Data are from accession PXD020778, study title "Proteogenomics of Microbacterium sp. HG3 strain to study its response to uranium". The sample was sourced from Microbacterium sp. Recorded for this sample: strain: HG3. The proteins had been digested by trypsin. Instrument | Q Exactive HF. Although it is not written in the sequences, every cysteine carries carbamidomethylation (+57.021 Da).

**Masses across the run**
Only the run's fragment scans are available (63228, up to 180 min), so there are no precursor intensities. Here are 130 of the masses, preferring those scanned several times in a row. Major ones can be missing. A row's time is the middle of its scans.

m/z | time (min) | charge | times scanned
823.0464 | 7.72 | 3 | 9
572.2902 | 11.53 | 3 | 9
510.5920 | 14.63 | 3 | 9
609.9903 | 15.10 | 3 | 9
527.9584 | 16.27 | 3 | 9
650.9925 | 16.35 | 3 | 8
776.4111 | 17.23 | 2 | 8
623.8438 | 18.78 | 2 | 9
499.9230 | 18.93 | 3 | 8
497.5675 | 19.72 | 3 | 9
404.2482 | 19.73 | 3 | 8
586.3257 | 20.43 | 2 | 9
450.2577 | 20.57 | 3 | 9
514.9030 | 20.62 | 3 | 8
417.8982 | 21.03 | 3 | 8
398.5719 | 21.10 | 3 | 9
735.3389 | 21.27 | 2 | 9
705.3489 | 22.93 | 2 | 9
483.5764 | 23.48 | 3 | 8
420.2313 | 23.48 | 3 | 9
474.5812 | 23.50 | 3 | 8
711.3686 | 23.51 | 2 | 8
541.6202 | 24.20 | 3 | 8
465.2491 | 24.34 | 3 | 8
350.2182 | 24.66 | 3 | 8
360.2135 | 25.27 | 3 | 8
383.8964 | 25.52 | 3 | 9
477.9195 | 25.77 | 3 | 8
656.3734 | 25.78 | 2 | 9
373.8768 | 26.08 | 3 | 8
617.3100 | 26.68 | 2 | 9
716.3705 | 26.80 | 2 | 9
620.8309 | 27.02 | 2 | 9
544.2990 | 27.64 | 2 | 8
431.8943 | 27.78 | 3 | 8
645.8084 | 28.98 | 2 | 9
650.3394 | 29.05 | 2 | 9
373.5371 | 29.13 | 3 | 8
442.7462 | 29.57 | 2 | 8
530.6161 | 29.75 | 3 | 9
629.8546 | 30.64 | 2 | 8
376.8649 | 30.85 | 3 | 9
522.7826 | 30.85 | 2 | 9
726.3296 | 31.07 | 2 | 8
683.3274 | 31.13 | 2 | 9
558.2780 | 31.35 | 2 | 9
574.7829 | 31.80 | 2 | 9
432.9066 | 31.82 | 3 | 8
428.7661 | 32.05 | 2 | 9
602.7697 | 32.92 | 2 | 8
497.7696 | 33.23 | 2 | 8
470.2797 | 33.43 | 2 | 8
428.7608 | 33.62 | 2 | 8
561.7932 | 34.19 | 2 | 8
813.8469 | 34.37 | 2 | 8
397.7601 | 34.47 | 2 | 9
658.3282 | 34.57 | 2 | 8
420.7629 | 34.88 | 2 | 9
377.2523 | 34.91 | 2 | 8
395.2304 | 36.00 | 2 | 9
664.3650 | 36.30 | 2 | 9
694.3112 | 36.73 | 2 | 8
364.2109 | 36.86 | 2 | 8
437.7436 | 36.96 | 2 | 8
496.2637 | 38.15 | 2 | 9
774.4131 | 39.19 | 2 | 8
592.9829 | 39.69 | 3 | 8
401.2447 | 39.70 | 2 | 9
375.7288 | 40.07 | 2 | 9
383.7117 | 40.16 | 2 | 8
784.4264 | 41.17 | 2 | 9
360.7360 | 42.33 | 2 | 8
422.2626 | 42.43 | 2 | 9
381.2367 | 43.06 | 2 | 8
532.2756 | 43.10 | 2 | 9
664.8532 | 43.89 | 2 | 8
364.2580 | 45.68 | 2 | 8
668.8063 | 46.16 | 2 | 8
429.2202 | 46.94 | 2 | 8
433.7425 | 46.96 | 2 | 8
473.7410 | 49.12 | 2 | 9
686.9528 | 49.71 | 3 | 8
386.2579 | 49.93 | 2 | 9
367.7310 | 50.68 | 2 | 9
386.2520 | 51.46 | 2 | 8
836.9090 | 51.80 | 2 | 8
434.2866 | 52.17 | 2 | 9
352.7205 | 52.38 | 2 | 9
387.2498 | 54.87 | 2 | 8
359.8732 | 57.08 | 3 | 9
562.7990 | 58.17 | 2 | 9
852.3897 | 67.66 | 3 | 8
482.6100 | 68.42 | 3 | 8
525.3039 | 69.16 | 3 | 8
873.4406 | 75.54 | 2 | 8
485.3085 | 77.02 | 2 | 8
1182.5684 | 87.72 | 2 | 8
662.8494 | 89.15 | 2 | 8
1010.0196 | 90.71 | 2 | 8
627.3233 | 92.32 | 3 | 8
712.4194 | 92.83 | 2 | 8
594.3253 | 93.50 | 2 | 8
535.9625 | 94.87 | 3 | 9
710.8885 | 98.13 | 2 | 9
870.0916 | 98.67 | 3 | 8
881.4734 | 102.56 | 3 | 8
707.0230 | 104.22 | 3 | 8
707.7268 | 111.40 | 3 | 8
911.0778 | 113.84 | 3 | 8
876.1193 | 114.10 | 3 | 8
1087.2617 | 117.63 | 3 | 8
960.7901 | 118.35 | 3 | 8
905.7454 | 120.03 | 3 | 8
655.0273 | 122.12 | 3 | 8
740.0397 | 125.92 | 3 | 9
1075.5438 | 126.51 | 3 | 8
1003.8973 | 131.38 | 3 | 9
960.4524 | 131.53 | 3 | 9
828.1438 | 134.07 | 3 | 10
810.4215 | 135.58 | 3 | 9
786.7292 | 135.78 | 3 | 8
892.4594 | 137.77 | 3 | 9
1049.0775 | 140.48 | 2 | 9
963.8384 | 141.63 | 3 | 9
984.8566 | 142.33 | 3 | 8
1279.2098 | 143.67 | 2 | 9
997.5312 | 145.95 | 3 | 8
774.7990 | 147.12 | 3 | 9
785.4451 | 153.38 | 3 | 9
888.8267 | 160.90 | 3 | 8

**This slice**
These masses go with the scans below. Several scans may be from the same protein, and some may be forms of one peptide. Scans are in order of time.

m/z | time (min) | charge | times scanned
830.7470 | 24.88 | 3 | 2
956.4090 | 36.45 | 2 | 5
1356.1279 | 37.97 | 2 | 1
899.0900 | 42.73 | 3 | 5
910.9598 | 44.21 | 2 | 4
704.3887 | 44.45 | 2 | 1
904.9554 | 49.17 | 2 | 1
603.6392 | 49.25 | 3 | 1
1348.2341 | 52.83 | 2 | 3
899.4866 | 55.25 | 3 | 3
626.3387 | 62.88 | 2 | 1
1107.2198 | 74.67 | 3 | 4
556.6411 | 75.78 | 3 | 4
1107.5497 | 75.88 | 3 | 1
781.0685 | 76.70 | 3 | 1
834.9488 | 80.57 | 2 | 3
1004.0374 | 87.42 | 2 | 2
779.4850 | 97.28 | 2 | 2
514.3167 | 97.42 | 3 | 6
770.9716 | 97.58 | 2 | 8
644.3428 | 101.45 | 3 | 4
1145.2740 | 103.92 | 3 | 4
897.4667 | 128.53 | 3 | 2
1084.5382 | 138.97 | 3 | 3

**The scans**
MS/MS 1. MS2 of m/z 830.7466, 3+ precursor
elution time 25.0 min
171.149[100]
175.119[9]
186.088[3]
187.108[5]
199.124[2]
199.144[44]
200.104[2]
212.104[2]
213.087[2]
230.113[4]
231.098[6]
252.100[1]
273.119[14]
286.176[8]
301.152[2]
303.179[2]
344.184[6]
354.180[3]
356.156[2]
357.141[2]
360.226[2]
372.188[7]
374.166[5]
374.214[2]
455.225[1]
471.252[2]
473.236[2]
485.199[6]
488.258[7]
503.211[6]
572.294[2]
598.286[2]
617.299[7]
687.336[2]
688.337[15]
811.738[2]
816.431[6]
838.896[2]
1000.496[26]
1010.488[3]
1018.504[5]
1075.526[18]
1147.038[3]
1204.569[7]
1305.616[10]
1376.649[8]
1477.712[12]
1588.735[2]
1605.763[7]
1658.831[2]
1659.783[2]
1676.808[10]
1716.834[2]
Suggested sequence: VVSGQTEISQTATEGWKAENAQR (99%)
From: Sugar ABC transporter substrate-binding protein (xylF, A0A4Y4BA09, Microbacterium maritypicum)
Annotation: 175.119 is y1, 303.179 is y2, 374.214 is y3, 488.258 is y4, 617.299 is y5, 688.337 is y6, 816.431 is y7, 1676.808 is y15, 838.896 is y15(2+), 1010.488 is y18(2+), 199.144 is b2, 286.176 is b3, 471.252 is b5, 1659.783 is y15-NH3, 171.149 is a2, 186.088 is int(GQ), 187.108 is int(VS), 200.104 is int(AQ), 212.104 is int(QT-H2O), 213.087 is int(TE-H2O), 230.113 is int(QT), 231.098 is int(TE), 273.119 is int(SGQ), 301.152 is int(QTA), 344.184 is int(TEI), 372.188 is int(VSGQ), 374.166 is int(SGQT)

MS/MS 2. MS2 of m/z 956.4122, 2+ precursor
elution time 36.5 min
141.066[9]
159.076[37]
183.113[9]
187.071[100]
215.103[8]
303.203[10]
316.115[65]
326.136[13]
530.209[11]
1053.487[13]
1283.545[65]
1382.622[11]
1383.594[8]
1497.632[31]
Suggested sequence: GEEVDVN(deam)DTEQYDNGVK (75%); or GEEVDVNDTEQYDN(deam)GVK (10%); or other (15%)
From: Sugar ABC transporter substrate-binding protein (xylF, A0A4Y4BA09, Microbacterium maritypicum)
Annotation for the leading candidate: 303.203 is y3, 1053.487 is y9, 1283.545 is y11, 1497.632 is y13, 187.071 is b2, 316.115 is b3, 530.209 is b5, 159.076 is a2, 215.103 is int(VD)

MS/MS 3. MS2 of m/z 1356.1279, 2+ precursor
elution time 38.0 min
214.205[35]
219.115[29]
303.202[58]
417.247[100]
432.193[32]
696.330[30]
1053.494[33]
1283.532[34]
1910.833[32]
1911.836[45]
Suggested sequence: M(ox)VGQLQKGEEVDVNDTEQYDNGVK (60%); or other (40%)
From: Sugar ABC transporter substrate-binding protein (xylF, A0A4Y4BA09, Microbacterium maritypicum), if the peptide is right
Annotation: 303.202 is y3, 417.247 is y4, 1053.494 is y9, 1910.833 is y17, 432.193 is b4, 219.115 is a2, 1911.836 is y17 M+1

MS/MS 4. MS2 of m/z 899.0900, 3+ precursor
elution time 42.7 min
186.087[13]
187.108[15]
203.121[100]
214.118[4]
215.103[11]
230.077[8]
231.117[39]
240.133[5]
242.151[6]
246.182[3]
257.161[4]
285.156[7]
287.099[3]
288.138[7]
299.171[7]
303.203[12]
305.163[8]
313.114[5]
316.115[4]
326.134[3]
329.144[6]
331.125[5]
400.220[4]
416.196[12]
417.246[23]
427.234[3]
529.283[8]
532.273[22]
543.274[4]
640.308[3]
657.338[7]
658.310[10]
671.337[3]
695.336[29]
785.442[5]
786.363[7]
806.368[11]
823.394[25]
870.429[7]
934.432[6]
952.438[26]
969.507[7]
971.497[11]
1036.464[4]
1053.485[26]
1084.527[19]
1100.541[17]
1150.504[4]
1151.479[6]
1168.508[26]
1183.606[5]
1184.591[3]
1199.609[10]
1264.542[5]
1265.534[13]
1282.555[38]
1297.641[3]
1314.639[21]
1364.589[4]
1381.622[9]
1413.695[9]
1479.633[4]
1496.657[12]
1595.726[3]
Suggested sequence: MVGQLQKGEEVDVNDTEQYDNGVK (99%)
From: Sugar ABC transporter substrate-binding protein (xylF, A0A4Y4BA09, Microbacterium maritypicum)
Annotation: 246.182 is y2, 303.203 is y3, 417.246 is y4, 532.273 is y5, 695.336 is y6, 823.394 is y7, 952.438 is y8, 1053.485 is y9, 1168.508 is y10, 1282.555 is y11, 1381.622 is y12, 1496.657 is y13, 1595.726 is y14, 231.117 is b2, 288.138 is b3, 416.196 is b4, 529.283 is b5, 657.338 is b6, 971.497 is b9, 1100.541 is b10, 1199.609 is b11, 1314.639 is b12, 1413.695 is b13, 400.220 is y4-NH3, 806.368 is y7-NH3, 934.432 is y8-H2O, 1036.464 is y9-NH3, 1150.504 is y10-H2O, 1151.479 is y10-NH3, 1264.542 is y11-H2O, 1265.534 is y11-NH3, 1364.589 is y12-NH3, 1479.633 is y13-NH3, 640.308 is b6-NH3, 203.121 is a2, 186.087 is int(GQ), 187.108 is int(VD-CO), 214.118 is int(VN), 215.103 is int(VD), 230.077 is int(ND), 242.151 is int(QL), 257.161 is int(QK), 285.156 is int(VGQ), 287.099 is int(DNG), 299.171 is int(GQL), 313.114 is int(NDT-H2O), 316.115 is int(GEE), 329.144 is int(DVN), 331.125 is int(NDT), 427.234 is int(GQLQ)

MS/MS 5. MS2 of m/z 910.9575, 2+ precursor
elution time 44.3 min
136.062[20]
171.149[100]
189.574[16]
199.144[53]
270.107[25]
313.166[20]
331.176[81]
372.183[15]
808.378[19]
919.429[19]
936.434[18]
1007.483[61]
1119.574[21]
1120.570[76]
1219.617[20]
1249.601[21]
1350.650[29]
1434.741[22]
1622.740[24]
Suggested sequence: VVSGQTEISQTATEGWK (90%)
From: Sugar ABC transporter substrate-binding protein (xylF, A0A4Y4BA09, Microbacterium maritypicum)
Annotation: 1007.483 is y9, 1120.570 is y10, 1249.601 is y11, 1350.650 is y12, 1622.740 is y15, 199.144 is b2, 171.149 is a2

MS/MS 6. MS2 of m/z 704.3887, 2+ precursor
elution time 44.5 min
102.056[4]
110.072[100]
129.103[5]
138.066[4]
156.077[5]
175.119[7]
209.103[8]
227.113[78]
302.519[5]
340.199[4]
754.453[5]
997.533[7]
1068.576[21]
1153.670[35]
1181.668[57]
Suggested sequence: RAGVGVTLNEALHA (90%)
From: 2,3,4,5-tetrahydropyridine-2,6-dicarboxylate N-succinyltransferase (dapD, A0AAD3ZZT7, Microbacterium maritypicum)
Annotation: 227.113 is y2, 340.199 is y3, 754.453 is b8, 997.533 is b10, 1068.576 is b11, 1181.668 is b12, 209.103 is y2-H2O, 1153.670 is a12, 102.056 is E immonium, 110.072 is H immonium

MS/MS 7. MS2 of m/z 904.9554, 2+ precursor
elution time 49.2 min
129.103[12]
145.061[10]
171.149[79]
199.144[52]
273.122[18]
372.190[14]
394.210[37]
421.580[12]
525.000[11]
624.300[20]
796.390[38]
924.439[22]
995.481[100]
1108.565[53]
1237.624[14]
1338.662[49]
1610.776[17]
Suggested sequence: VVSGQTEIAQTATEGW(kyn)K (90%)
From: a variant or close relative of Sugar ABC transporter substrate-binding protein (xylF, A0A4Y4BA09, Microbacterium maritypicum)
Annotation: 394.210 is y3, 624.300 is y5, 796.390 is y7, 924.439 is y8, 995.481 is y9, 1108.565 is y10, 1237.624 is y11, 1338.662 is y12, 1610.776 is y15, 199.144 is b2, 129.103 is y1-H2O, 171.149 is a2, 145.061 is int(SG), 273.122 is int(SGQ), 372.190 is int(VSGQ)

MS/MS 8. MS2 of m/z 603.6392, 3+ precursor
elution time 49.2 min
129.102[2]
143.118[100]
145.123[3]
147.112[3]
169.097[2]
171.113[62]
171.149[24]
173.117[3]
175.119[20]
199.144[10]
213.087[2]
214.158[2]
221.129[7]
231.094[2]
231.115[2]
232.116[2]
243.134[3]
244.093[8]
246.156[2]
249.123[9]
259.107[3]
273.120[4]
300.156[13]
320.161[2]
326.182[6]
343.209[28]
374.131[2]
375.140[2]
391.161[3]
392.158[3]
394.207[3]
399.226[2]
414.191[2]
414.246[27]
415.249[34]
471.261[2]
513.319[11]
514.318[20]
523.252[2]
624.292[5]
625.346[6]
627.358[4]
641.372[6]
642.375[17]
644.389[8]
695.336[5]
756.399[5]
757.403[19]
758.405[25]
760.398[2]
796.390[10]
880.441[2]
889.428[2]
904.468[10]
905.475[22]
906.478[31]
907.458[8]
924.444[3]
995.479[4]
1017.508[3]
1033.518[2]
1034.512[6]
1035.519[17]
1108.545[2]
Suggested sequence: VVSGQTEIAQTATEGW(kyn)K (40%); or other (60%)
From: a variant or close relative of Sugar ABC transporter substrate-binding protein (xylF, A0A4Y4BA09, Microbacterium maritypicum), if the peptide is right
Annotation: 147.112 is y1, 169.097 is y2(2+), 394.207 is y3, 523.252 is y4, 624.292 is y5, 695.336 is y6, 796.390 is y7, 924.444 is y8, 995.479 is y9, 1108.545 is y10, 199.144 is b2, 471.261 is b5, 129.102 is y1-H2O, 320.161 is y2-NH3, 171.149 is a2

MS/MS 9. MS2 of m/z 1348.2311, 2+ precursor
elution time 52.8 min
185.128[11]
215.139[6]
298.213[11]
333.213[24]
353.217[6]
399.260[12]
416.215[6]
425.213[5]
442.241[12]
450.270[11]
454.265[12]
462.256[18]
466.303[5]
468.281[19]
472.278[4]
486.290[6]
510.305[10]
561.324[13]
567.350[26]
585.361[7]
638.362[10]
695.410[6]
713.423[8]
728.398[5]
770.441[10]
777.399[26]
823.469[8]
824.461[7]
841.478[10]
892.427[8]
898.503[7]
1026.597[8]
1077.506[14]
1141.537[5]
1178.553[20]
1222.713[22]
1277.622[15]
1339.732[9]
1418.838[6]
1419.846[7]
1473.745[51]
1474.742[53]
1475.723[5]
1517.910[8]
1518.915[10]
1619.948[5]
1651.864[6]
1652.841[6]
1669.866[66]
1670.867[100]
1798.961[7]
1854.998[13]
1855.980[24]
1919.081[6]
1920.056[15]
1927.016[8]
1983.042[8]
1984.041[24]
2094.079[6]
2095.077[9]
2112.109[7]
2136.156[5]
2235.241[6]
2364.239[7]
Suggested sequence: AIITSVQGAGKPVPVVTGQDSEVESVK (99%)
From: Sugar ABC transporter substrate-binding protein (xylF, A0A4Y4BA09, Microbacterium maritypicum)
Annotation: 333.213 is y3, 462.256 is y4, 561.324 is y5, 777.399 is y7, 892.427 is y8, 1077.506 is y10, 1178.553 is y11, 1277.622 is y12, 1473.745 is y14, 1669.866 is y16, 1854.998 is y18, 1983.042 is y20, 185.128 is b2, 298.213 is b3, 399.260 is b4, 486.290 is b5, 585.361 is b6, 713.423 is b7, 770.441 is b8, 841.478 is b9, 898.503 is b10, 1026.597 is b11, 1222.713 is b13, 1418.838 is b15, 1517.910 is b16, 1651.864 is y16-H2O, 1652.841 is y16-NH3, 2094.079 is y21-NH3, 468.281 is b5-H2O, 567.350 is b6-H2O, 695.410 is b7-H2O, 823.469 is b9-H2O, 215.139 is int(IT), 416.215 is int(TSVQ), 454.265 is int(PVVTG), 1419.846 is b15 M+1, 1474.742 is y14 M+1, 1518.915 is b16 M+1, 1670.867 is y16 M+1, 2095.077 is y21-NH3 M+1

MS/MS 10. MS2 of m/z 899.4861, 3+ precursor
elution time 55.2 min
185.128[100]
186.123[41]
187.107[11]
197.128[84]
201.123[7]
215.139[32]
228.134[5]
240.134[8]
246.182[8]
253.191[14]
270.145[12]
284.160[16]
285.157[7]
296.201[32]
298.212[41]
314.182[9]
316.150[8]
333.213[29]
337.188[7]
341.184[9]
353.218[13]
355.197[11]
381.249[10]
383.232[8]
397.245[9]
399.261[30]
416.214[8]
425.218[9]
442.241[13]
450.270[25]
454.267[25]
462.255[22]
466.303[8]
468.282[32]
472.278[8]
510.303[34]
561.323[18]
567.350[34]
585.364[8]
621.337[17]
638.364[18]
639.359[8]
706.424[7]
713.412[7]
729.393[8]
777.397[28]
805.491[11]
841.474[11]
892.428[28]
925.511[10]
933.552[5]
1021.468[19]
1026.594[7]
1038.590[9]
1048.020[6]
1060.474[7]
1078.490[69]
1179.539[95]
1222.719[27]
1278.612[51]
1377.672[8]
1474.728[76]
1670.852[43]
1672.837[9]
Compared with scan 9, the neutral mass is about 0.99 Da heavier. The peaks in common include scan 9's b9, b11, b13, y3, y4, y5, y7 and y8. Shifted by that mass: scan 9's y10 to 1078.490, y11 to 1179.539, y12 to 1278.612, y14 to 1474.728, y16 to 1670.852.
Suggested sequence: AIITSVQGAGKPVPVVTGQ(deam)DSEVESVK (99%)
From: Sugar ABC transporter substrate-binding protein (xylF, A0A4Y4BA09, Microbacterium maritypicum)
Annotation: 246.182 is y2, 333.213 is y3, 462.255 is y4, 561.323 is y5, 777.397 is y7, 892.428 is y8, 1021.468 is y9, 1078.490 is y10, 1179.539 is y11, 1278.612 is y12, 1377.672 is y13, 1474.728 is y14, 1670.852 is y16, 185.128 is b2, 298.212 is b3, 399.261 is b4, 585.364 is b6, 713.412 is b7, 841.474 is b9, 1026.594 is b11, 1222.719 is b13, 1060.474 is y10-H2O, 1048.020 is y21-NH3(2+), 381.249 is b4-H2O, 468.282 is b5-H2O, 567.350 is b6-H2O, 186.123 is int(GK), 187.107 is int(SV), 197.128 is int(PV), 201.123 is int(VT), 215.139 is int(IT), 228.134 is int(VQ), 285.157 is int(VQG), 314.182 is int(GAGK), 316.150 is int(SEV), 397.245 is int(PVVT), 416.214 is int(TSVQ), 454.267 is int(PVVTG)

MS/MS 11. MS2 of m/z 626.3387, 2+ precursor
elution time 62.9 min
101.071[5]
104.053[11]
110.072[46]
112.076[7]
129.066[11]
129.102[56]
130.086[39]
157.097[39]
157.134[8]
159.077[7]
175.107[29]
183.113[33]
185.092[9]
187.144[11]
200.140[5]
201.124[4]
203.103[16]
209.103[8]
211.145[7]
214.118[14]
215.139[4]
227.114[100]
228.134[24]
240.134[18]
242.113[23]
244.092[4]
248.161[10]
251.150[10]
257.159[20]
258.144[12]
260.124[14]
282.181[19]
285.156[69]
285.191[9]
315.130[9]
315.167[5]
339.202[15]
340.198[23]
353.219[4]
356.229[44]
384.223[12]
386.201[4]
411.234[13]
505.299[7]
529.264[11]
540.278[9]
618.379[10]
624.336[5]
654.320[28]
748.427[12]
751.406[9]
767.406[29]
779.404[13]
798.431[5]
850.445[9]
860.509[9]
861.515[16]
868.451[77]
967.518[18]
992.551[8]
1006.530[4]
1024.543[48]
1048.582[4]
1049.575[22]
Suggested sequence: AGVGVTLNEALHA (99%)
From: 2,3,4,5-tetrahydropyridine-2,6-dicarboxylate N-succinyltransferase (dapD, A0AAD3ZZT7, Microbacterium maritypicum)
Annotation: 227.114 is y2, 340.198 is y3, 411.234 is y4, 540.278 is y5, 654.320 is y6, 767.406 is y7, 868.451 is y8, 967.518 is y9, 1024.543 is y10, 129.066 is b2, 228.134 is b3, 285.156 is b4, 384.223 is b5, 209.103 is y2-H2O, 850.445 is y8-H2O, 1006.530 is y10-H2O, 101.071 is a2, 200.140 is a3, 257.159 is a4, 356.229 is a5, 129.102 is int(GV-CO), 157.097 is int(GV), 183.113 is int(VT-H2O), 187.144 is int(TL-CO), 201.124 is int(VT), 214.118 is int(GVG), 215.139 is int(TL), 240.134 is int(GVT-H2O), 244.092 is int(NE), 251.150 is int(LH), 258.144 is int(GVT), 315.130 is int(NEA), 110.072 is H immonium

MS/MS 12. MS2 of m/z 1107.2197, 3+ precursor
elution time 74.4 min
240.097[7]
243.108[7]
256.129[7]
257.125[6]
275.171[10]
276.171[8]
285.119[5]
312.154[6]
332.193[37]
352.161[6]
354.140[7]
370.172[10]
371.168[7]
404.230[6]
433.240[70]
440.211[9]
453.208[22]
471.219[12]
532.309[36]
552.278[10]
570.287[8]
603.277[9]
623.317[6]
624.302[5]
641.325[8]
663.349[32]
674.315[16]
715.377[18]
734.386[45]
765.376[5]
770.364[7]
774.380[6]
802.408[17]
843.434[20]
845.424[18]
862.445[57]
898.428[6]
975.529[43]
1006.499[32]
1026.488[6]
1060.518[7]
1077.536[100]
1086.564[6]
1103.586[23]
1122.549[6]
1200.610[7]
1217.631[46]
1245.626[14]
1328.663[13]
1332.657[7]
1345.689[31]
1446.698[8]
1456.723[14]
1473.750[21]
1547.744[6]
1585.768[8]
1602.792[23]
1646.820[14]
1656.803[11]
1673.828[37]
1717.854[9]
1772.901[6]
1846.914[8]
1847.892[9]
Suggested sequence: AGFKPDVQYAPASNTVAEQQNQIQAMVTGGAK (99%)
From: Sugar ABC transporter substrate-binding protein (xylF, A0A4Y4BA09, Microbacterium maritypicum)
Annotation: 275.171 is y3, 332.193 is y4, 433.240 is y5, 532.309 is y6, 663.349 is y7, 734.386 is y8, 862.445 is y9, 975.529 is y10, 1103.586 is y11, 1217.631 is y12, 1345.689 is y13, 1473.750 is y14, 1602.792 is y15, 1673.828 is y16, 1772.901 is y17, 404.230 is b4, 715.377 is b7, 843.434 is b8, 1006.499 is b9, 1077.536 is b10, 1245.626 is b12, 623.317 is b12(2+), 1332.657 is b13, 1446.698 is b14, 1547.744 is b15, 774.380 is b15(2+), 1646.820 is b16, 1717.854 is b17, 845.424 is y9-NH3, 1086.564 is y11-NH3, 1200.610 is y12-NH3, 1328.663 is y13-NH3, 1456.723 is y14-NH3, 1585.768 is y15-NH3, 1656.803 is y16-NH3, 1060.518 is b10-NH3, 765.376 is b15-H2O(2+), 243.108 is int(QN), 256.129 is int(PAS), 257.125 is int(QQ), 276.171 is int(FK), 312.154 is int(PDV), 370.172 is int(PASN), 371.168 is int(QQN), 440.211 is int(PDVQ), 471.219 is int(PASNT), 570.287 is int(PASNTV), 603.277 is int(PDVQY), 674.315 is int(PDVQYA)

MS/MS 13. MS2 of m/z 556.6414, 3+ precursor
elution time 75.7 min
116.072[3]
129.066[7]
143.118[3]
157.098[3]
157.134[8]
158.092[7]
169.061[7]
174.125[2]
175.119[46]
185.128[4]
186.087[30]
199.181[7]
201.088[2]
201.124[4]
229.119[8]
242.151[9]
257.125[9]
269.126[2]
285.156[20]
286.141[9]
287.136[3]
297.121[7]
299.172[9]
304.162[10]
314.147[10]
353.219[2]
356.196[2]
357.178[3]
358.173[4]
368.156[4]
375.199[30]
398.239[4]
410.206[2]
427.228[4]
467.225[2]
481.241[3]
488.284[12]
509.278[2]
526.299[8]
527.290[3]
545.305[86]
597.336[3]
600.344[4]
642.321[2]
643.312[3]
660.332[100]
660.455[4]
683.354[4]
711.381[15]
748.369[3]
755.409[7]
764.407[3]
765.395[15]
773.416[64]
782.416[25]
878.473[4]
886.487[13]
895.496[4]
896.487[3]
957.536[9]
Suggested sequence: VGQLQGQALLDGLAER (99%)
From: Sugar ABC transporter substrate-binding protein (xylF, A0A4Y4BA09, Microbacterium maritypicum)
Annotation: 175.119 is y1, 304.162 is y2, 375.199 is y3, 488.284 is y4, 545.305 is y5, 660.332 is y6, 773.416 is y7, 957.536 is y9, 157.098 is b2, 285.156 is b3, 398.239 is b4, 526.299 is b5, 711.381 is b7, 782.416 is b8, 895.496 is b9, 158.092 is y1-NH3, 287.136 is y2-NH3, 358.173 is y3-NH3, 527.290 is y5-H2O, 642.321 is y6-H2O, 755.409 is y7-H2O, 509.278 is b5-NH3, 764.407 is b8-H2O, 765.395 is b8-NH3, 878.473 is b9-NH3, 157.134 is int(AL-CO), 185.128 is int(AL), 186.087 is int(GQ), 201.088 is int(AE), 201.124 is int(LD-CO), 229.119 is int(LD), 242.151 is int(QL), 257.125 is int(GQA), 286.141 is int(LDG), 299.172 is int(GQL), 314.147 is int(QGQ), 357.178 is int(DGLA), 427.228 is int(GQLQ)

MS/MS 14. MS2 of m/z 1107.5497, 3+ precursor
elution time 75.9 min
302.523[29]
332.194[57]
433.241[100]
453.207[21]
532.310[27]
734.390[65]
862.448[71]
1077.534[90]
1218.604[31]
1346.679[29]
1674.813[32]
Against scan 12, the neutral mass is about 0.99 Da heavier. Shared peaks include that scan's b10, y4, y5, y6, y8 and y9. Shifted by that mass: scan 12's y13 to 1346.679, y16 to 1674.813.
Suggested sequence: AGFKPDVQYAPASNTVAEQQN(deam)QIQAMVTGGAK (50%); or AGFKPDVQYAPASNTVAEQQNQ(deam)IQAMVTGGAK (30%); or other (20%)
From: Sugar ABC transporter substrate-binding protein (xylF, A0A4Y4BA09, Microbacterium maritypicum)
Annotation for the leading candidate: 332.194 is y4, 433.241 is y5, 532.310 is y6, 734.390 is y8, 862.448 is y9, 1346.679 is y13, 1674.813 is y16, 1077.534 is b10

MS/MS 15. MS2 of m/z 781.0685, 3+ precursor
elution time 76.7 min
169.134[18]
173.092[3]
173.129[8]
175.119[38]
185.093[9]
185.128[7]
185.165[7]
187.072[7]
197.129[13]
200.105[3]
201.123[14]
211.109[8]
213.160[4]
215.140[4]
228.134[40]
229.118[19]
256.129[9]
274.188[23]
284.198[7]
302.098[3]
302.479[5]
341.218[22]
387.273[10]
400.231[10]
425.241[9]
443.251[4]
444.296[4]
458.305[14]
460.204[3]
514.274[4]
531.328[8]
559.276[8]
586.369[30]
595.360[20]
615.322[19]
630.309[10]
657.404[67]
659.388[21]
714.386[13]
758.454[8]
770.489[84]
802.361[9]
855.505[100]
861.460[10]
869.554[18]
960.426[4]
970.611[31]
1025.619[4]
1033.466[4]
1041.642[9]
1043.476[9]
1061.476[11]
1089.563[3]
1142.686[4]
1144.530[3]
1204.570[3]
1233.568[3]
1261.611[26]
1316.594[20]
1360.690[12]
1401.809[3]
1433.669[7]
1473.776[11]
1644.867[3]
Suggested sequence: VEITVESADADADGLPVQSGIVR (99%)
From: FHA domain-containing protein (MLI01_16200, A0A4Y4B4H0, Microbacterium maritypicum)
Annotation: 175.119 is y1, 274.188 is y2, 387.273 is y3, 444.296 is y4, 531.328 is y5, 659.388 is y6, 758.454 is y7, 855.505 is y8, 1025.619 is y10, 229.118 is b2, 443.251 is b4, 1316.594 is b13, 211.109 is b2-H2O, 425.241 is b4-H2O, 201.123 is a2, 302.098 is int(DAD)

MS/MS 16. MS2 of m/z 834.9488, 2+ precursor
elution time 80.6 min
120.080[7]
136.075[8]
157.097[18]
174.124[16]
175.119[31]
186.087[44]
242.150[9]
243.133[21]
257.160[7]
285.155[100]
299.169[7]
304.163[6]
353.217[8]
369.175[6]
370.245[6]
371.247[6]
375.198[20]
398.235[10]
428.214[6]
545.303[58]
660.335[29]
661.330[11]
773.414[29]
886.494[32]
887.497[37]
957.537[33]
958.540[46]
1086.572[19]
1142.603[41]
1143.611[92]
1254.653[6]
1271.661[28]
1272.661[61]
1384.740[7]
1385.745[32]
Relative to scan 13, this peptide measures about 0.98 Da heavier. The peaks in common include that scan's b4, y1, y2, y3, y5, y6, y7 and y9.
Suggested sequence: VGQLQGQ(deam)ALLDGLAER (95%)
From: Sugar ABC transporter substrate-binding protein (xylF, A0A4Y4BA09, Microbacterium maritypicum)
Annotation: 175.119 is y1, 304.163 is y2, 375.198 is y3, 545.303 is y5, 660.335 is y6, 773.414 is y7, 886.494 is y8, 957.537 is y9, 1086.572 is y10, 1143.611 is y11, 1271.661 is y12, 1384.740 is y13, 157.097 is b2, 285.155 is b3, 398.235 is b4, 257.160 is a3, 370.245 is a4, 186.087 is int(GQ), 242.150 is int(QL), 299.169 is int(GQL), 428.214 is int(LQGQ(deam))

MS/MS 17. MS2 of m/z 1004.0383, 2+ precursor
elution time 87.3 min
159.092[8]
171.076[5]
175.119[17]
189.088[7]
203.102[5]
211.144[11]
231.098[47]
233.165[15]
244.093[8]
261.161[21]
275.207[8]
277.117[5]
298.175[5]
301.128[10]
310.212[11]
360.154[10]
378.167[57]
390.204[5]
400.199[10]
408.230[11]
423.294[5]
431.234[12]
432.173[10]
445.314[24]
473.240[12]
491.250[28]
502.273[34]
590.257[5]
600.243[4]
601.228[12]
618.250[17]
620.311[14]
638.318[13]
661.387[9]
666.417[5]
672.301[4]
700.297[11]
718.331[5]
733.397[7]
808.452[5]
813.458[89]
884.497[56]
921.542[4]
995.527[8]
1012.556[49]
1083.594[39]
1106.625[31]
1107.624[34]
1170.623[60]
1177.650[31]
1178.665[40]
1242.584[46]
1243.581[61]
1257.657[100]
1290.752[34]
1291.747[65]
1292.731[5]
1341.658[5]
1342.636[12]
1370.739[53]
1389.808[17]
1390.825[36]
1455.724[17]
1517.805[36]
Suggested sequence: TSENWVLAGQLFTDGLKK (90%)
From: Sugar ABC transporter substrate-binding protein (xylF, A0A4Y4BA09, Microbacterium maritypicum)
Annotation: 275.207 is y2, 445.314 is y4, 661.387 is y6, 808.452 is y7, 921.542 is y8, 1106.625 is y10, 1177.650 is y11, 1290.752 is y12, 1389.808 is y13, 189.088 is b2, 432.173 is b4, 618.250 is b5, 171.076 is b2-H2O, 600.243 is b5-H2O, 601.228 is b5-NH3, 700.297 is b6-NH3, 590.257 is a5, 995.527 is precursor-NH3(2+), 159.092 is W immonium, 1107.624 is y10 M+1

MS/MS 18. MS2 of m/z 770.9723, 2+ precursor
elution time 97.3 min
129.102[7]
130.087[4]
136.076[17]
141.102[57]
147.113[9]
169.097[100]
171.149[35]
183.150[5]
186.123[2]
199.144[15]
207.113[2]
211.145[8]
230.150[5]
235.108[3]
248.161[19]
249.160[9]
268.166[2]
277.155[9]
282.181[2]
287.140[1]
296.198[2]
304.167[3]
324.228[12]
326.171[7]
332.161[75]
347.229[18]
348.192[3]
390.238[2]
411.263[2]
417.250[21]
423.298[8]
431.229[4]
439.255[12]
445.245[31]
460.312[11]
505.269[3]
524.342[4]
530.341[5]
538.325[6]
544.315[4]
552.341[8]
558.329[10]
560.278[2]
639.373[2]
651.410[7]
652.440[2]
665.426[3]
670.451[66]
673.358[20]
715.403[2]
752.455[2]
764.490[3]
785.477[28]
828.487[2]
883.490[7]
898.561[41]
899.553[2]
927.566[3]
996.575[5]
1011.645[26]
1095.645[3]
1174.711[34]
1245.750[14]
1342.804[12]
Suggested sequence: VVPAYLLDPIIVTK (99%)
From: Sugar ABC transporter substrate-binding protein (xylF, A0A4Y4BA09, Microbacterium maritypicum)
Annotation: 147.113 is y1, 248.161 is y2, 347.229 is y3, 460.312 is y4, 670.451 is y6, 785.477 is y7, 898.561 is y8, 1011.645 is y9, 1174.711 is y10, 1245.750 is y11, 1342.804 is y12, 199.144 is b2, 296.198 is b3, 129.102 is y1-H2O, 130.087 is y1-NH3, 230.150 is y2-H2O, 652.440 is y6-H2O, 171.149 is a2, 141.102 is int(PA-CO), 169.097 is int(PA), 183.150 is int(PI-CO), 207.113 is int(AY-CO), 211.145 is int(PI), 235.108 is int(AY), 249.160 is int(YL-CO), 268.166 is int(VPA), 277.155 is int(YL), 324.228 is int(PII), 326.171 is int(LDP), 332.161 is int(PAY), 348.192 is int(AYL), 390.238 is int(YLL), 423.298 is int(PIIV), 431.229 is int(VPAY), 439.255 is int(LLDP), 445.245 is int(PAYL), 505.269 is int(YLLD), 524.342 is int(PIIVT), 558.329 is int(PAYLL), 673.358 is int(PAYLLD), 136.076 is Y immonium

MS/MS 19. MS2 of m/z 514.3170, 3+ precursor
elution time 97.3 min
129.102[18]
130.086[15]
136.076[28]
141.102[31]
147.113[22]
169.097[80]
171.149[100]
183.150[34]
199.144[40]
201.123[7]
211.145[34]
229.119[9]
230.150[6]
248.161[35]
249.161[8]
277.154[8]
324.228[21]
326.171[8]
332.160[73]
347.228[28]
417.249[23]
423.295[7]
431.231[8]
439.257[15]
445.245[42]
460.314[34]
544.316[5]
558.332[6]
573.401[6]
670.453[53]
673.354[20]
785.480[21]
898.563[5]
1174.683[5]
The same neutral mass as scan 18, at another charge and at about the same time. The peaks in common include scan 18's b2, y1, y2, y3, y4, y6, y7 and y8.
Suggested sequence: VVPAYLLDPIIVTK (99%)
From: Sugar ABC transporter substrate-binding protein (xylF, A0A4Y4BA09, Microbacterium maritypicum)
Annotation: 147.113 is y1, 248.161 is y2, 347.228 is y3, 460.314 is y4, 573.401 is y5, 670.453 is y6, 785.480 is y7, 898.563 is y8, 199.144 is b2, 129.102 is y1-H2O, 130.086 is y1-NH3, 230.150 is y2-H2O, 171.149 is a2, 141.102 is int(PA-CO), 169.097 is int(PA), 183.150 is int(PI-CO), 201.123 is int(VT), 211.145 is int(PI), 229.119 is int(LD), 249.161 is int(YL-CO), 277.154 is int(YL), 324.228 is int(PII), 326.171 is int(LDP), 332.160 is int(PAY), 423.295 is int(PIIV), 431.231 is int(VPAY), 439.257 is int(LLDP), 445.245 is int(PAYL), 558.332 is int(PAYLL), 673.354 is int(PAYLLD), 136.076 is Y immonium

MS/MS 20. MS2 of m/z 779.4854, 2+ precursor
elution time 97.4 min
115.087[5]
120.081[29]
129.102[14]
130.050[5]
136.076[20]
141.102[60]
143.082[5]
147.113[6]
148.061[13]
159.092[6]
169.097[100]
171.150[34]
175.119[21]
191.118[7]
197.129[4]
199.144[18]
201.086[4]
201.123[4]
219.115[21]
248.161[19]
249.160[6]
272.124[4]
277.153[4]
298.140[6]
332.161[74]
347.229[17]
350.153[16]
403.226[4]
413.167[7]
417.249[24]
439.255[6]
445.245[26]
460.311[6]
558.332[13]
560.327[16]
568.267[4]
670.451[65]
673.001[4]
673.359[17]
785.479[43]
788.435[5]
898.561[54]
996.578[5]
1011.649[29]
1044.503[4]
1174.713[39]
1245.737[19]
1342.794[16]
Suggested sequence: IVPAYLLDPIIVTK as its M+3 isotope (99%)
From: a variant or close relative of Sugar ABC transporter substrate-binding protein (xylF, A0A4Y4BA09, Microbacterium maritypicum)
Annotation: 147.113 is y1, 248.161 is y2, 347.229 is y3, 460.311 is y4, 670.451 is y6, 785.479 is y7, 898.561 is y8, 1011.649 is y9, 1174.713 is y10, 1245.737 is y11, 1342.794 is y12, 129.102 is y1-H2O, 332.161 is int(PAY), 439.255 is int(LLDP), 445.245 is int(PAYL), 558.332 is int(PAYLL), 673.359 is int(PAYLLD), 136.076 is Y immonium

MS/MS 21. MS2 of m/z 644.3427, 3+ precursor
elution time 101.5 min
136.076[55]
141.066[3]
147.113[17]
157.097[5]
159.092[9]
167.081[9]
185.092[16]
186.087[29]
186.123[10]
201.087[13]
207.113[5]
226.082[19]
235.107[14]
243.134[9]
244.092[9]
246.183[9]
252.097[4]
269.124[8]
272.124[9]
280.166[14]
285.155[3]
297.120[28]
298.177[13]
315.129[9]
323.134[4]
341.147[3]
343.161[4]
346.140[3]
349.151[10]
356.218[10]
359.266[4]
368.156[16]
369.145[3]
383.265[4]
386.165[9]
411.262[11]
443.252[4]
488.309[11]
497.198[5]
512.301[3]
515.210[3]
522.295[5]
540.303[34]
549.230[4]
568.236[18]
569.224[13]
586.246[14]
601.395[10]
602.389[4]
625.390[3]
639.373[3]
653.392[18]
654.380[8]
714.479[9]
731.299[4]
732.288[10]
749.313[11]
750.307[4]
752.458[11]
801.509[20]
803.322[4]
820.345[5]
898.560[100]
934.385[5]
Suggested sequence: ENAAEAYANVPSLLEIVK (99%)
From: Sugar ABC transporter substrate-binding protein (xylF, A0A4Y4BA09, Microbacterium maritypicum)
Annotation: 147.113 is y1, 246.183 is y2, 359.266 is y3, 488.309 is y4, 601.395 is y5, 714.479 is y6, 801.509 is y7, 898.560 is y8, 244.092 is b2, 315.129 is b3, 386.165 is b4, 515.210 is b5, 586.246 is b6, 749.313 is b7, 820.345 is b8, 934.385 is b9, 226.082 is b2-H2O, 297.120 is b3-H2O, 368.156 is b4-H2O, 369.145 is b4-NH3, 497.198 is b5-H2O, 568.236 is b6-H2O, 569.224 is b6-NH3, 731.299 is b7-H2O, 732.288 is b7-NH3, 803.322 is b8-NH3, 157.097 is int(PS-CO), 167.081 is int(PS-H2O), 185.092 is int(PS), 186.087 is int(NA), 201.087 is int(AE), 207.113 is int(AY-CO), 235.107 is int(AY), 243.134 is int(LE), 272.124 is int(AAE), 280.166 is int(PSL-H2O), 285.155 is int(ANV), 298.177 is int(PSL), 343.161 is int(AAEA), 349.151 is int(YAN), 356.218 is int(LLE), 411.262 is int(PSLL), 443.252 is int(SLLE), 540.303 is int(PSLLE), 653.392 is int(PSLLEI), 136.076 is Y immonium

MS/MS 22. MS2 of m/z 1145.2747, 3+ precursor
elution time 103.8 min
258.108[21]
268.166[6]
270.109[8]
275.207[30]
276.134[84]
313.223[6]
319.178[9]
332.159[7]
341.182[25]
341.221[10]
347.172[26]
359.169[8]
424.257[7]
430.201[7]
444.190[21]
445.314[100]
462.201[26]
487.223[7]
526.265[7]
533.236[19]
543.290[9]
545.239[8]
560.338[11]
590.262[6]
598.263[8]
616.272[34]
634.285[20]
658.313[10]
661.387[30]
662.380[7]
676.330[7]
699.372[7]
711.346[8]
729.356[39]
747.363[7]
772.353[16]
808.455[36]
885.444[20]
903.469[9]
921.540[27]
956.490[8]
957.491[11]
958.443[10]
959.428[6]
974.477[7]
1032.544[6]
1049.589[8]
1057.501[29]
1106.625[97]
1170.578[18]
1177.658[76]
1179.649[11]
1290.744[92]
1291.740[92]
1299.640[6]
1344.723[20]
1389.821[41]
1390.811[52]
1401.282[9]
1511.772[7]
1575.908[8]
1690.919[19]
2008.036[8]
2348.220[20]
Compared with scan 17, this peptide measures about 1426.74 Da heavier. Recurring here: that scan's y4, y6, y7, y8, y10, y11, y12 and y13.
Suggested sequence: GFAADATIGVALPDKTSENWVLAGQLFTDGLKK (99%)
From: Sugar ABC transporter substrate-binding protein (xylF, A0A4Y4BA09, Microbacterium maritypicum)
Annotation: 275.207 is y2, 445.314 is y4, 560.338 is y5, 661.387 is y6, 808.455 is y7, 921.540 is y8, 1049.589 is y9, 1106.625 is y10, 1177.658 is y11, 1290.744 is y12, 1389.821 is y13, 1575.908 is y14, 276.134 is b3, 347.172 is b4, 462.201 is b5, 533.236 is b6, 634.285 is b7, 747.363 is b8, 903.469 is b10, 974.477 is b11, 1299.640 is b14, 444.190 is b5-H2O, 616.272 is b7-H2O, 729.356 is b8-H2O, 885.444 is b10-H2O, 956.490 is b11-H2O, 1511.772 is b16-NH3, 319.178 is a4, 258.108 is int(AAD), 341.182 is int(PDK), 341.221 is int(IGVA), 1291.740 is y12 M+1

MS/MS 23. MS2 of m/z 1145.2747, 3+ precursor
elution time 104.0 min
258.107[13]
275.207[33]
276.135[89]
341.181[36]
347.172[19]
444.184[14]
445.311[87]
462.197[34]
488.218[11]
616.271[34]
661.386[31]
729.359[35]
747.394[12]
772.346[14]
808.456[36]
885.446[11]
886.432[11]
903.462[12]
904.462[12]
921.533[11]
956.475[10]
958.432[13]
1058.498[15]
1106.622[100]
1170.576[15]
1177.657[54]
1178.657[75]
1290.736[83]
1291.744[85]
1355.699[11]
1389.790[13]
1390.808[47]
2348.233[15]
Same precursor as scan 22 and at about the same time. Shared peaks include scan 22's y2, y4, y6, y7, y8, y10, y11 and y12.
Suggested sequence: GFAADATIGVALPDKTSENWVLAGQLFTDGLKK (90%)
From: Sugar ABC transporter substrate-binding protein (xylF, A0A4Y4BA09, Microbacterium maritypicum)
Annotation: 275.207 is y2, 445.311 is y4, 661.386 is y6, 808.456 is y7, 921.533 is y8, 1106.622 is y10, 1177.657 is y11, 1290.736 is y12, 1389.790 is y13, 276.135 is b3, 347.172 is b4, 462.197 is b5, 903.462 is b10, 444.184 is b5-H2O, 616.271 is b7-H2O, 729.359 is b8-H2O, 885.446 is b10-H2O, 956.475 is b11-H2O, 258.107 is int(AAD), 341.181 is int(PDK), 904.462 is b10 M+1, 1178.657 is y11 M+1, 1291.744 is y12 M+1

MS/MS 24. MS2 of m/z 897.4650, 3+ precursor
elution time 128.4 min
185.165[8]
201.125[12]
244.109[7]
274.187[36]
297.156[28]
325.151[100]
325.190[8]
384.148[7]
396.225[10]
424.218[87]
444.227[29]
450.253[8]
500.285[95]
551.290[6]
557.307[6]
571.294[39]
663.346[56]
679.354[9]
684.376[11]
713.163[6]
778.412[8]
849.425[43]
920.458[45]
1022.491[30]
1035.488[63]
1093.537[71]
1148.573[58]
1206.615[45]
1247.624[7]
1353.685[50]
Suggested sequence: TVWGIGLTTIAGDGTVLDAWYPEVR (90%)
From: 2,3,4,5-tetrahydropyridine-2,6-dicarboxylate N-succinyltransferase (dapD, A0AAD3ZZT7, Microbacterium maritypicum)
Annotation: 274.187 is y2, 500.285 is y4, 663.346 is y5, 849.425 is y6, 920.458 is y7, 1035.488 is y8, 1148.573 is y9, 201.125 is b2, 444.227 is b4, 557.307 is b5, 244.109 is int(WG)

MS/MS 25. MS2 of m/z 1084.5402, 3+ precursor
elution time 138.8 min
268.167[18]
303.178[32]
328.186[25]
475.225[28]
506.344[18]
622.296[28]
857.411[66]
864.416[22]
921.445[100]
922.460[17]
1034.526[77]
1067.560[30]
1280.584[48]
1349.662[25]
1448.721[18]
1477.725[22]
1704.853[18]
Suggested sequence: VGGFVGSADGFTGQPAVINGASEVLGEIFGDAGR (90%)
Annotation: 303.178 is y3, 475.225 is y5, 622.296 is y6, 864.416 is y8, 921.445 is y9, 1034.526 is y10, 1349.662 is y13, 1477.725 is y15, 1704.853 is y17, 1280.584 is b14, 268.167 is int(PAV)

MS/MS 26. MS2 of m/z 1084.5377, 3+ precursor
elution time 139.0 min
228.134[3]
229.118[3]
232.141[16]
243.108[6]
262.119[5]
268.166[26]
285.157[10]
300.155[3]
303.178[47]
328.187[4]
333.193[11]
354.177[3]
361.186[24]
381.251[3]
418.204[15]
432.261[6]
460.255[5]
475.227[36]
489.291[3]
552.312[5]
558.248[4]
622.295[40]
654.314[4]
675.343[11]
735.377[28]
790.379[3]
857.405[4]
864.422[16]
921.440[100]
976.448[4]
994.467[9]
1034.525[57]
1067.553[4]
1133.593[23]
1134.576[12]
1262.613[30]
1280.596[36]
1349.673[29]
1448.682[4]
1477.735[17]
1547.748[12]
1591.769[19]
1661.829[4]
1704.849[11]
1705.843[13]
Same precursor as scan 25 and at about the same time. Recurring here: that scan's y5, y6, y8, y9, y10, y13, y15 and y17.
Suggested sequence: VGGFVGSADGFTGQPAVINGASEVLGEIFGDAGR (99%)
Annotation: 232.141 is y2, 303.178 is y3, 418.204 is y4, 475.227 is y5, 622.295 is y6, 735.377 is y7, 864.422 is y8, 921.440 is y9, 1034.525 is y10, 1133.593 is y11, 1349.673 is y13, 1477.735 is y15, 1591.769 is y16, 1704.849 is y17, 361.186 is b4, 460.255 is b5, 675.343 is b8, 790.379 is b9, 994.467 is b11, 1280.596 is b14, 1448.682 is b16, 1547.748 is b17, 976.448 is b11-H2O, 333.193 is a4, 432.261 is a5, 228.134 is int(IN), 229.118 is int(EV), 243.108 is int(NGA), 262.119 is int(GGF), 268.166 is int(PAV), 285.157 is int(ING), 300.155 is int(LGE), 354.177 is int(GQPA), 381.251 is int(PAVI), 552.312 is int(PAVING), 1705.843 is y17 M+1

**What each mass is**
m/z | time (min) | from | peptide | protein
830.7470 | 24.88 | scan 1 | VVSGQTEISQTATEGWKAENAQR | xylF
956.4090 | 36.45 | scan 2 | GEEVDVN(deam)DTEQYDNGVK (site uncertain) | xylF
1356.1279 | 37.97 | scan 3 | M(ox)VGQLQKGEEVDVNDTEQYDNGVK (uncertain) | xylF, if the peptide is right
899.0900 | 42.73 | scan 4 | MVGQLQKGEEVDVNDTEQYDNGVK | xylF
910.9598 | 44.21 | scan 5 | VVSGQTEISQTATEGWK | xylF
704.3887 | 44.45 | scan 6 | RAGVGVTLNEALHA | dapD
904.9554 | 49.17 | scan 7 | VVSGQTEIAQTATEGW(kyn)K | a variant or close relative of xylF
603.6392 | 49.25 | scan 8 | VVSGQTEIAQTATEGW(kyn)K (only a guess) | a variant or close relative of xylF, if the peptide is right
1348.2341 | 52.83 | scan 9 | AIITSVQGAGKPVPVVTGQDSEVESVK | xylF
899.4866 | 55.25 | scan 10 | AIITSVQGAGKPVPVVTGQ(deam)DSEVESVK | xylF
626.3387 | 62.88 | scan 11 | AGVGVTLNEALHA | dapD
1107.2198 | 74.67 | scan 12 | AGFKPDVQYAPASNTVAEQQNQIQAMVTGGAK | xylF
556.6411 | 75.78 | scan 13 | VGQLQGQALLDGLAER | xylF
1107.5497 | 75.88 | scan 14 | AGFKPDVQYAPASNTVAEQQN(deam)QIQAMVTGGAK (site uncertain) | xylF
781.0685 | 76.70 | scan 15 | VEITVESADADADGLPVQSGIVR | FHA domain-containing protein (A0A4Y4B4H0)
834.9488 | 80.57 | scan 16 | VGQLQGQ(deam)ALLDGLAER | xylF
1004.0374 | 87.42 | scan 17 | TSENWVLAGQLFTDGLKK | xylF
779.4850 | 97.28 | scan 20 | IVPAYLLDPIIVTK as its M+3 isotope | a variant or close relative of xylF
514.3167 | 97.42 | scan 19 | VVPAYLLDPIIVTK | xylF
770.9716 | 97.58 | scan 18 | VVPAYLLDPIIVTK | xylF
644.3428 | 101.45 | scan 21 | ENAAEAYANVPSLLEIVK | xylF
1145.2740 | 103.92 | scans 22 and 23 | GFAADATIGVALPDKTSENWVLAGQLFTDGLKK | xylF
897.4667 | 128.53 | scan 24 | TVWGIGLTTIAGDGTVLDAWYPEVR | dapD
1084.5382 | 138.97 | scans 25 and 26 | VGGFVGSADGFTGQPAVINGASEVLGEIFGDAGR | -

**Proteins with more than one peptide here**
- Scans 1, 2, 4, 5, 7, 9, 10, 12, 13, 14, 16, 17, 18, 19, 20, 21, 22 and 23: 13 peptides of Sugar ABC transporter substrate-binding protein (xylF, A0A4Y4BA09, Microbacterium maritypicum) or of its close relatives. Scans 3 and 8 may belong here too.
- Scans 6, 11 and 24: 3 peptides of 2,3,4,5-tetrahydropyridine-2,6-dicarboxylate N-succinyltransferase (dapD, A0AAD3ZZT7, Microbacterium maritypicum). These scans cover residues 6-30 and 304-317 of its 317 residues.